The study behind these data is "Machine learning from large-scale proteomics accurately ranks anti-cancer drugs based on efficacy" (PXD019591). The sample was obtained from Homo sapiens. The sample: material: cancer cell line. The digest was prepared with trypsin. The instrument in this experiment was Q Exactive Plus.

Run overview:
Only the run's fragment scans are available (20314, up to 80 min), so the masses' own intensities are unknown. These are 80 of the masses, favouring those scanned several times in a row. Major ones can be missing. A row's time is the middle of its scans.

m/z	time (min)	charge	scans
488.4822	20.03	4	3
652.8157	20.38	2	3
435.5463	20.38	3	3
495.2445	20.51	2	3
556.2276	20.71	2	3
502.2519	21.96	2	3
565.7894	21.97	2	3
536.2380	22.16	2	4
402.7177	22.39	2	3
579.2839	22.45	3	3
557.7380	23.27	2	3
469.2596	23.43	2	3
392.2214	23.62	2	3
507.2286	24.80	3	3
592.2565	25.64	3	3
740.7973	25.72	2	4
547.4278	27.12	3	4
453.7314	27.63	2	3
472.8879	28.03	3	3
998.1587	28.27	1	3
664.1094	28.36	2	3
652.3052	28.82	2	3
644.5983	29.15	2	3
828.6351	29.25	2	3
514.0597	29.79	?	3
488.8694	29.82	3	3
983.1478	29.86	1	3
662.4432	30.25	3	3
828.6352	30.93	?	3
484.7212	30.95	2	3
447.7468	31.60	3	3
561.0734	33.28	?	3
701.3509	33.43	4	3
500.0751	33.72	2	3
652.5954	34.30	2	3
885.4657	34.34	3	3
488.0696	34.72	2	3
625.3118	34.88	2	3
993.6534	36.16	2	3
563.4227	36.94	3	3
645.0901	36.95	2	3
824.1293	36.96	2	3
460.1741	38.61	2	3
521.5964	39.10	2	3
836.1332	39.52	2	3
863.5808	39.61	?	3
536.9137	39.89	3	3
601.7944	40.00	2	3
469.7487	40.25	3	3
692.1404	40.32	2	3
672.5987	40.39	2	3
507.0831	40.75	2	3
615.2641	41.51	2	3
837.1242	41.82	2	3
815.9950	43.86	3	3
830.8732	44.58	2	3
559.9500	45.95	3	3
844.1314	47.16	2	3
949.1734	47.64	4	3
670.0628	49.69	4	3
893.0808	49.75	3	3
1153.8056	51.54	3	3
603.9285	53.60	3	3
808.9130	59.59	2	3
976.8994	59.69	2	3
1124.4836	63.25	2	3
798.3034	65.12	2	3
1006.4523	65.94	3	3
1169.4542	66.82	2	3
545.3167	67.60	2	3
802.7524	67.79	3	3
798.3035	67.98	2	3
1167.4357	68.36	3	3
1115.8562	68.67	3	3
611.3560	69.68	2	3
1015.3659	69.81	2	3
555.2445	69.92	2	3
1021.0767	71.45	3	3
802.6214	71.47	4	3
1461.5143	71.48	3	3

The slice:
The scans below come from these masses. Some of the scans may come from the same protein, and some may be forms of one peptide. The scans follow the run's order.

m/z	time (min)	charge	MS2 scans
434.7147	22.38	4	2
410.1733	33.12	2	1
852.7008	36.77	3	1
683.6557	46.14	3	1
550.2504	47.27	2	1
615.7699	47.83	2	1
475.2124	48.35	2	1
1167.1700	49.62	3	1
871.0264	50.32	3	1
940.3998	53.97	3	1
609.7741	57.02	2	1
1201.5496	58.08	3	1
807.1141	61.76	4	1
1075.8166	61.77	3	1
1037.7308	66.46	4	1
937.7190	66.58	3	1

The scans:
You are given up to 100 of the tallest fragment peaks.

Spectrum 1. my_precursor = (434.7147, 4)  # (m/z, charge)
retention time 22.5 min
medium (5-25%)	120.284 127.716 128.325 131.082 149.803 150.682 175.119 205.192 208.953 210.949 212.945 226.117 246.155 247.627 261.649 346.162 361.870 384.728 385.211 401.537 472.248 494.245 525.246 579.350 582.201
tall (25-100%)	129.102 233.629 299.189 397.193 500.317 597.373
Interpreted peaks: [(175.119, "y1"), (246.155, "y2"), (472.248, "y4"), (129.102, "b2^2"), (384.728, "b7^2")]
Rank 1: KKEPAITSQNS[Phospho]PEAR
ID confidence: 0.80
Runners-up: KKEPAITS[Phospho]QNSPEAR (confidence 0.10); none of these (confidence 0.10)
From: Transcription elongation factor A protein 1 (TCEA1, P23193)

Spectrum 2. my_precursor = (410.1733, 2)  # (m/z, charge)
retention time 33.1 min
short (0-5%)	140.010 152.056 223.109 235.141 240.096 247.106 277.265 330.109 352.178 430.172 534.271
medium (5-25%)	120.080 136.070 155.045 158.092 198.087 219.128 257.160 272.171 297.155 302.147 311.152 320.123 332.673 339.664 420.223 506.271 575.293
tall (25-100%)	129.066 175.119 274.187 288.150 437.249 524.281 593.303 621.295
Interpreted peaks: [(175.119, "y1"), (274.187, "y2"), (437.249, "y3"), (524.281, "y4"), (129.066, "b2"), (158.092, "y1-NH3"), (257.160, "y2-NH3"), (420.223, "y3-NH3"), (506.271, "y4-H2O"), (593.303, "y5-H3PO4"), (297.155, "y5-H3PO4^2"), (332.673, "y6-H3PO4^2"), (198.087, "b3-H3PO4")]
Rank 1: GAS[Phospho]SYVR
ID confidence: 0.99
From: Ubiquitin thioesterase OTU1 (YOD1, Q5VVQ6)

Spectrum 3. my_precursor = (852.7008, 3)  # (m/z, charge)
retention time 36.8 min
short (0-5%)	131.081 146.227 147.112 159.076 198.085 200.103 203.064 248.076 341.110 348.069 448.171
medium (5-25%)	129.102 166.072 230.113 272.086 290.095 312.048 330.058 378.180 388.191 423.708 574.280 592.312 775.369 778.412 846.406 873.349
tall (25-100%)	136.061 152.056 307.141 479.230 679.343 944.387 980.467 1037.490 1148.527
Interpreted peaks: [(147.112, "y1"), (307.141, "y2"), (378.180, "y3"), (479.230, "y4"), (592.312, "y5"), (679.343, "y6"), (778.412, "y7"), (980.467, "y9"), (1037.490, "y10"), (873.349, "b8"), (944.387, "b9"), (129.102, "y1-H2O"), (1148.527, "y11-NH3"), (775.369, "b8-H3PO4"), (388.191, "b8-H3PO4^2"), (846.406, "b9-H3PO4"), (423.708, "b9-H3PO4^2"), (131.081, "internal AS-CO"), (159.076, "internal AS"), (200.103, "internal QA"), (203.064, "internal SD"), (230.113, "internal TQ")]
Rank 1: KGGS[Phospho]YTQAASSDSAQGSDVSLTAC[Carbamidomethyl]K
ID confidence: 0.55
Runners-up: KGGSYT[Phospho]QAASSDSAQGSDVSLTAC[Carbamidomethyl]K (confidence 0.30)
From: HLA class I histocompatibility antigen, A alpha chain (HLA-A, P04439)

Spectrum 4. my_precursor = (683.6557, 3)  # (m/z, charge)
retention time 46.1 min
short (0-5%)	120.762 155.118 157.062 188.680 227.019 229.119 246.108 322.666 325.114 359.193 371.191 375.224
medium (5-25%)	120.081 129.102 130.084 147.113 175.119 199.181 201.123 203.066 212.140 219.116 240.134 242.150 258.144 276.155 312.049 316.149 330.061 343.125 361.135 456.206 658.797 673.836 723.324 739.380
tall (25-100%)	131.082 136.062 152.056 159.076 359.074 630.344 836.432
Interpreted peaks: [(147.113, "y1"), (276.155, "y2"), (375.224, "y3"), (630.344, "y6"), (159.076, "b2"), (246.108, "b3"), (361.135, "b4"), (129.102, "y1-H2O"), (130.084, "y1-NH3"), (258.144, "y2-H2O"), (836.432, "y8-H3PO4"), (658.797, "y12-H2O^2"), (723.324, "y13-NH3^2"), (739.380, "y14-H3PO4^2"), (343.125, "b4-H2O"), (456.206, "b5-H2O"), (131.082, "a2"), (201.123, "internal TV"), (203.066, "internal SD"), (229.119, "internal DI"), (242.150, "internal LQ"), (316.149, "internal SDI"), (371.191, "internal LQE")]
Rank 1: SASDILQESAIHS[Phospho]PGTVEK
ID confidence: 0.98
From: Protein CUSTOS (CUSTOS, Q96C57)

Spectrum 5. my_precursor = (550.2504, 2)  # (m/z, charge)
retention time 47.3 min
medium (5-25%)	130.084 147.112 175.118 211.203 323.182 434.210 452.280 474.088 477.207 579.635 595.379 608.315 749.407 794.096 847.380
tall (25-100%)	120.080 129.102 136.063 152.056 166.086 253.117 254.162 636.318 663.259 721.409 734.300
Interpreted peaks: [(166.086, "y1"), (253.117, "y2"), (254.162, "b2"), (663.259, "b5"), (734.300, "b6"), (847.380, "b7"), (323.182, "b3-H3PO4"), (636.318, "b6-H3PO4"), (749.407, "b7-H3PO4"), (120.080, "immonium F")]
Rank 1: RPS[Phospho]QNAISF
ID confidence: 0.99
From: Oxysterol-binding protein-related protein 11 (OSBPL11, Q9BXB4)

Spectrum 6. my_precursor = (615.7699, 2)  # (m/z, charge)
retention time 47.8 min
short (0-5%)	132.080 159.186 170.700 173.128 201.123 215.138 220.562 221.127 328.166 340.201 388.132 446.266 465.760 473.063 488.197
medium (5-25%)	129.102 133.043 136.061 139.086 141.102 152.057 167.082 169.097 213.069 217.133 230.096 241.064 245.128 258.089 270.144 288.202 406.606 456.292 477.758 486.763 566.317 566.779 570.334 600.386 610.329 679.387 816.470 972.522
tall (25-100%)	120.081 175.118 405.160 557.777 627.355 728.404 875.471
Interpreted peaks: [(175.118, "y1"), (288.202, "y2"), (258.089, "b2"), (405.160, "b3"), (456.292, "y4-H3PO4"), (570.334, "y5-H3PO4"), (627.355, "y6-H3PO4"), (728.404, "y7-H3PO4"), (875.471, "y8-H3PO4"), (972.522, "y9-H3PO4"), (486.763, "y9-H3PO4^2"), (488.197, "b4-H2O"), (133.043, "a1"), (230.096, "a2"), (566.779, "p-H3PO4^2"), (217.133, "internal PF-CO"), (245.128, "internal PF"), (120.081, "immonium F")]
Rank 1: C[Carbamidomethyl]PFTGNVS[Phospho]IR
ID confidence: 0.99
From: Small ribosomal subunit protein uS17 (RPS11, P62280)

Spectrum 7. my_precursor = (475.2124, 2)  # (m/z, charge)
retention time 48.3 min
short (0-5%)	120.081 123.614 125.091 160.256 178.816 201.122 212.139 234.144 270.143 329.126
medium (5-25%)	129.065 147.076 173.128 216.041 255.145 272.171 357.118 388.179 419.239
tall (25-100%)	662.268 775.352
Interpreted peaks: [(272.171, "y2"), (419.239, "y3"), (662.268, "y4"), (775.352, "y5"), (388.179, "y5^2"), (255.145, "y2-NH3"), (270.143, "b3-H2O"), (147.076, "a2"), (173.128, "internal SL-CO"), (201.122, "internal SL"), (329.126, "internal LY[Phospho]-CO"), (357.118, "internal LY[Phospho]"), (120.081, "immonium F"), (216.041, "immonium Y(ph)")]
Rank 1: SSLY[Phospho]FPR
ID confidence: 0.99
From: F-BAR and double SH3 domains protein 2 (FCHSD2, O94868)

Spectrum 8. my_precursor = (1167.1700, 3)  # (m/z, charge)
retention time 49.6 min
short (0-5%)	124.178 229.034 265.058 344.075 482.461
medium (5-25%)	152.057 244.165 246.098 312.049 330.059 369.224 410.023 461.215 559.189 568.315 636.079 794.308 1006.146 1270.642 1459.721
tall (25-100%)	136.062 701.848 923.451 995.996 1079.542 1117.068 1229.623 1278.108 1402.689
Interpreted peaks: [(369.224, "y3"), (568.315, "y5"), (923.451, "y8"), (1079.542, "y10"), (1402.689, "y13"), (701.848, "y13^2"), (1459.721, "y14"), (1117.068, "y22-H3PO4^2"), (1229.623, "y24-H3PO4^2"), (265.058, "internal PS[Phospho]")]
Rank 1: GTEPS[Phospho]PGGT[Phospho]PQPSRPVS[Phospho]PAGPPEGVPEEAQPPR
ID confidence: 0.55
Runners-up: GT[Phospho]EPS[Phospho]PGGTPQPSRPVS[Phospho]PAGPPEGVPEEAQPPR (confidence 0.15); GTEPS[Phospho]PGGT[Phospho]PQPS[Phospho]RPVSPAGPPEGVPEEAQPPR (confidence 0.10); GT[Phospho]EPSPGGT[Phospho]PQPSRPVS[Phospho]PAGPPEGVPEEAQPPR (confidence 0.05); none of these (confidence 0.15)
From: B-cell CLL/lymphoma 7 protein family member C (BCL7C, Q8WUZ0)

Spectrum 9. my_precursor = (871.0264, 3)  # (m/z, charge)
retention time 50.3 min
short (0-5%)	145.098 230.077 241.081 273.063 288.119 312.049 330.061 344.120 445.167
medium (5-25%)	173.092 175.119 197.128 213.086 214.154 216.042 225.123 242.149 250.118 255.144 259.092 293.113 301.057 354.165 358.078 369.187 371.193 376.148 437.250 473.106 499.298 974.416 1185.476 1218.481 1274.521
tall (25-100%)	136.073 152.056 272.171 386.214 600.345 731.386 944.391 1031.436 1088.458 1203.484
Interpreted peaks: [(175.119, "y1"), (272.171, "y2"), (386.214, "y3"), (499.298, "y4"), (600.345, "y5"), (731.386, "y6"), (974.416, "y7"), (1031.436, "y8"), (1088.458, "y9"), (1203.484, "y10"), (1274.521, "y11"), (242.149, "b2"), (371.193, "b3"), (944.391, "b8"), (255.144, "y2-NH3"), (369.187, "y3-NH3"), (225.123, "b2-NH3"), (354.165, "b3-NH3"), (1218.481, "b10-H2O"), (214.154, "a2"), (145.098, "internal TA-CO"), (173.092, "internal TA"), (230.077, "internal ND"), (241.081, "internal EE-H2O"), (259.092, "internal EE"), (273.063, "internal GY[Phospho]-CO"), (288.119, "internal TAD"), (293.113, "internal YE"), (301.057, "internal GY[Phospho]"), (344.120, "internal NND"), (358.078, "internal GGY[Phospho]"), (445.167, "internal TNND"), (473.106, "internal DGGY[Phospho]"), (216.042, "immonium Y(ph)")]
Rank 1: QLEETNNDYETADGGY[Phospho]MTLNPR
ID confidence: 0.99
From: Low affinity immunoglobulin gamma Fc region receptor II-a (FCGR2A, P12318)

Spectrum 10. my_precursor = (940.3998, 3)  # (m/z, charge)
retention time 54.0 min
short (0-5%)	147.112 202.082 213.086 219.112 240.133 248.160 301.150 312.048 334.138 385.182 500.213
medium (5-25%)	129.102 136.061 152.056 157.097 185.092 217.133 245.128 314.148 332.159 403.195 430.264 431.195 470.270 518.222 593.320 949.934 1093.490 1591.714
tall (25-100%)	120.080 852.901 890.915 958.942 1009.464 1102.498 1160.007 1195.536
Interpreted peaks: [(147.112, "y1"), (248.160, "y2"), (185.092, "b2"), (332.159, "b3"), (403.195, "b4"), (518.222, "b5"), (129.102, "y1-H2O"), (430.264, "y4-H3PO4"), (1591.714, "y13-H3PO4"), (852.901, "y14-H3PO4^2"), (958.942, "y16-H3PO4^2"), (1009.464, "y17-H3PO4^2"), (1102.498, "y19-H3PO4^2"), (1160.007, "y20-H3PO4^2"), (1195.536, "y21-H3PO4^2"), (314.148, "b3-H2O"), (385.182, "b4-H2O"), (500.213, "b5-H2O"), (157.097, "a2"), (213.086, "internal PD"), (217.133, "internal PF-CO"), (219.112, "internal FA"), (245.128, "internal PF"), (334.138, "internal FAD"), (120.080, "immonium F")]
Rank 1: SPFADGETPDIC[Carbamidomethyl]MDNIRENEIS[Phospho]TK
ID confidence: 0.95
From: Protein EVI2B (EVI2B, P34910)

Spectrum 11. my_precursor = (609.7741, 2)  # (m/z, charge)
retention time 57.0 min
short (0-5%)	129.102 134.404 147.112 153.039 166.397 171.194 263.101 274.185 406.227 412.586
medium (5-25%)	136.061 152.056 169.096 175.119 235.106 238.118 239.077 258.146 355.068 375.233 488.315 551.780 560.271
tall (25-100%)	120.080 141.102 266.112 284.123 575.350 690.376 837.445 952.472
Interpreted peaks: [(175.119, "y1"), (274.185, "y2"), (375.233, "y3"), (488.315, "y4"), (575.350, "y5"), (690.376, "y6"), (837.445, "y7"), (952.472, "y8"), (169.096, "b2-H3PO4"), (284.123, "b3-H3PO4"), (239.077, "a2"), (235.106, "internal DF-CO"), (263.101, "internal DF"), (120.080, "immonium F")]
Rank 1: S[Phospho]VDFDSLTVR
ID confidence: 0.99
From: CD2-associated protein (CD2AP, Q9Y5K6)

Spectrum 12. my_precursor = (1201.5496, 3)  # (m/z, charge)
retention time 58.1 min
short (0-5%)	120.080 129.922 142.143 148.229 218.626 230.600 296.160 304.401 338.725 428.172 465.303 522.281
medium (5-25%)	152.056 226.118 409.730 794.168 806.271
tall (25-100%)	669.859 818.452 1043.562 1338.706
Interpreted peaks: [(818.452, "y8"), (409.730, "y8^2"), (1043.562, "y10"), (522.281, "y10^2"), (1338.706, "y13"), (669.859, "y13^2"), (226.118, "internal PQ"), (296.160, "internal PPT"), (120.080, "immonium F")]
Rank 1: SSFQITSVTTDYEGPGS[Phospho]PGASDPPTPQPPTGPPPR
ID confidence: 0.25
Runners-up: SSFQITSVTTDY[Phospho]EGPGSPGASDPPTPQPPTGPPPR (confidence 0.10); S[Phospho]SFQITSVTTDYEGPGSPGASDPPTPQPPTGPPPR (confidence 0.05); SS[Phospho]FQITSVTTDYEGPGSPGASDPPTPQPPTGPPPR (confidence 0.05); none of these (confidence 0.55)
From: TSC22 domain family protein 4 (TSC22D4, Q9Y3Q8), if the peptide is right

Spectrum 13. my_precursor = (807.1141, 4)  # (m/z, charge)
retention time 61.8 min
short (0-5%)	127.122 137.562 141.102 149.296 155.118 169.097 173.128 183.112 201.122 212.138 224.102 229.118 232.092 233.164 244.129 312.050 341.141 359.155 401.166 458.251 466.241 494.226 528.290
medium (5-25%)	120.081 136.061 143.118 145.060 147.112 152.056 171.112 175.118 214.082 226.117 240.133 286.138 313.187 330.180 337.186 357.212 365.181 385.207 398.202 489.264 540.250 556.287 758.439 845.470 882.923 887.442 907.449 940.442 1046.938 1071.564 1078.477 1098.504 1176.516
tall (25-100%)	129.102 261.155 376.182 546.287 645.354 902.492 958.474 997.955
Interpreted peaks: [(147.112, "y1"), (261.155, "y2"), (376.182, "y3"), (489.264, "y4"), (546.287, "y5"), (645.354, "y6"), (758.439, "y7"), (845.470, "y8"), (902.492, "y9"), (556.287, "b5"), (887.442, "b8"), (958.474, "b9"), (1071.564, "b10"), (1046.938, "b19^2"), (129.102, "y1-H2O"), (244.129, "y2-NH3"), (359.155, "y3-NH3"), (330.180, "b3-H2O"), (882.923, "b17-H3PO4^2"), (940.442, "b18-H3PO4^2"), (997.955, "b19-H3PO4^2"), (528.290, "a5"), (143.118, "internal GI-CO"), (145.060, "internal SG"), (171.112, "internal GI"), (173.128, "internal SL-CO"), (183.112, "internal SL-H2O"), (201.122, "internal SL"), (214.082, "internal SGS-H2O"), (229.118, "internal LD"), (232.092, "internal SGS"), (286.138, "internal GID"), (357.212, "internal GSLV"), (385.207, "internal VGID"), (120.081, "immonium F")]
Rank 1: FSLAHSMLAISGHLDS[Phospho]DDDSGSGSLVGIDNK
ID confidence: 0.70
Runners-up: FSLAHSMLAIS[Phospho]GHLDSDDDSGSGSLVGIDNK (confidence 0.25)
From: TSC22 domain family protein 4 (TSC22D4, Q9Y3Q8)

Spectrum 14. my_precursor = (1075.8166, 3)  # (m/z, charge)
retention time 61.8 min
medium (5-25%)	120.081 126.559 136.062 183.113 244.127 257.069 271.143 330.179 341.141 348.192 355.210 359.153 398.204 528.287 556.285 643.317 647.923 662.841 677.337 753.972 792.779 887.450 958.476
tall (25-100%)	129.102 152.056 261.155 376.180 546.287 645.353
Interpreted peaks: [(261.155, "y2"), (376.180, "y3"), (546.287, "y5"), (645.353, "y6"), (348.192, "b3"), (556.285, "b5"), (643.317, "b6"), (887.450, "b8"), (958.476, "b9"), (129.102, "y1-H2O"), (244.127, "y2-NH3"), (359.153, "y3-NH3"), (330.179, "b3-H2O"), (528.287, "a5"), (120.081, "immonium F")]
Rank 1: FSLAHSMLAISGHLDSDDDS[Phospho]GSGSLVGIDNK
ID confidence: 0.25
Runners-up: FSLAHSMLAISGHLDS[Phospho]DDDSGSGSLVGIDNK (confidence 0.20); FSLAHSMLAISGHLDSDDDSGS[Phospho]GSLVGIDNK (confidence 0.20); FSLAHSMLAIS[Phospho]GHLDSDDDSGSGSLVGIDNK (confidence 0.15); none of these (confidence 0.20)
From: TSC22 domain family protein 4 (TSC22D4, Q9Y3Q8), if the peptide is right

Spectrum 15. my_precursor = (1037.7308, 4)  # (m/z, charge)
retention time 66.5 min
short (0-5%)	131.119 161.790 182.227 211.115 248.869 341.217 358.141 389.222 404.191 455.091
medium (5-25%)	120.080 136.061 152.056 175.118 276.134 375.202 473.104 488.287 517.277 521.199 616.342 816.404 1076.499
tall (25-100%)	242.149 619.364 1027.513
Interpreted peaks: [(175.118, "y1"), (619.364, "y5"), (816.404, "y14^2"), (1076.499, "y18^2"), (242.149, "b2"), (389.222, "b3"), (517.277, "b4"), (616.342, "b5"), (1027.513, "y18-H3PO4^2"), (276.134, "internal QF"), (358.141, "internal PME"), (375.202, "internal FQV"), (404.191, "internal QFQ"), (120.080, "immonium F")]
Rank 1: LQFQVPEGLC[Carbamidomethyl]ASS[Phospho]PTLTSPMEYPS[Phospho]PVNSLHTPPLHR
ID confidence: 0.10
Runners-up: LQFQVPEGLC[Carbamidomethyl]ASSPTLTS[Phospho]PMEYPS[Phospho]PVNSLHTPPLHR (confidence 0.10); LQFQVPEGLC[Carbamidomethyl]ASS[Phospho]PTLTSPMEYPSPVNSLHT[Phospho]PPLHR (confidence 0.05); LQFQVPEGLC[Carbamidomethyl]ASSPTLTS[Phospho]PMEYPSPVNSLHT[Phospho]PPLHR (confidence 0.05); none of these (confidence 0.70)
From: Protein-tyrosine kinase 2-beta (PTK2B, Q14289), if the peptide is right

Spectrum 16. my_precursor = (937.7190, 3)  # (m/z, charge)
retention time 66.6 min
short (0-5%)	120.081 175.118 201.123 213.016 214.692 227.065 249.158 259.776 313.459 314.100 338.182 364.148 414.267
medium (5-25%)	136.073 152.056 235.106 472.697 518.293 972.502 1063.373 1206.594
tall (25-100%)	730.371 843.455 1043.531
Interpreted peaks: [(175.118, "y1"), (518.293, "y4"), (730.371, "y6"), (843.455, "y7"), (972.502, "y8"), (1043.531, "y9"), (1206.594, "y10"), (338.182, "b3"), (201.123, "internal SI"), (235.106, "internal YA"), (364.148, "internal YAE"), (136.073, "immonium Y")]
Rank 1: SHLS[Phospho]ES[Phospho]C[Carbamidomethyl]SIESDIYAEIPDETLR
ID confidence: 0.25
Runners-up: SHLS[Phospho]ESC[Carbamidomethyl]S[Phospho]IESDIYAEIPDETLR (confidence 0.20); SHLSES[Phospho]C[Carbamidomethyl]S[Phospho]IESDIYAEIPDETLR (confidence 0.15); SHLS[Phospho]ESC[Carbamidomethyl]SIES[Phospho]DIYAEIPDETLR (confidence 0.10); none of these (confidence 0.30)
From: Protein-tyrosine kinase 2-beta (PTK2B, Q14289), if the peptide is right

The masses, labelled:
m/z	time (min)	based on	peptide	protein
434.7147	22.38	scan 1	KKEPAITSQNS[Phospho]PEAR (site uncertain)	TCEA1
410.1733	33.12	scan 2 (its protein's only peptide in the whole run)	GAS[Phospho]SYVR	YOD1 (rests on one peptide)
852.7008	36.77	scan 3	KGGS[Phospho]YTQAASSDSAQGSDVSLTAC[Carbamidomethyl]K (site uncertain)	HLA-A
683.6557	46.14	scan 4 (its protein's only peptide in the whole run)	SASDILQESAIHS[Phospho]PGTVEK	CUSTOS (rests on one peptide)
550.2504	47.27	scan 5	RPS[Phospho]QNAISF	OSBPL11
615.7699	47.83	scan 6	C[Carbamidomethyl]PFTGNVS[Phospho]IR	RPS11
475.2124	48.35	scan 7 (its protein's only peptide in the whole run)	SSLY[Phospho]FPR	FCHSD2 (rests on one peptide)
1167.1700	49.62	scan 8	GTEPS[Phospho]PGGT[Phospho]PQPSRPVS[Phospho]PAGPPEGVPEEAQPPR (site uncertain)	BCL7C
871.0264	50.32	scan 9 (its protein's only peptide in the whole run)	QLEETNNDYETADGGY[Phospho]MTLNPR	FCGR2A (rests on one peptide)
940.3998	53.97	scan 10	SPFADGETPDIC[Carbamidomethyl]MDNIRENEIS[Phospho]TK	EVI2B
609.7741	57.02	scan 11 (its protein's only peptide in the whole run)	S[Phospho]VDFDSLTVR	CD2AP (rests on one peptide)
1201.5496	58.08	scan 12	SSFQITSVTTDYEGPGS[Phospho]PGASDPPTPQPPTGPPPR (only a guess)	TSC22D4, if the peptide is right
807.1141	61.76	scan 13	FSLAHSMLAISGHLDS[Phospho]DDDSGSGSLVGIDNK (site uncertain)	TSC22D4
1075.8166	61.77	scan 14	FSLAHSMLAISGHLDSDDDS[Phospho]GSGSLVGIDNK (only a guess)	TSC22D4, if the peptide is right
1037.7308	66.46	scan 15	LQFQVPEGLC[Carbamidomethyl]ASS[Phospho]PTLTSPMEYPS[Phospho]PVNSLHTPPLHR (only a guess)	PTK2B, if the peptide is right
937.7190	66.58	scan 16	SHLS[Phospho]ES[Phospho]C[Carbamidomethyl]SIESDIYAEIPDETLR (only a guess)	PTK2B, if the peptide is right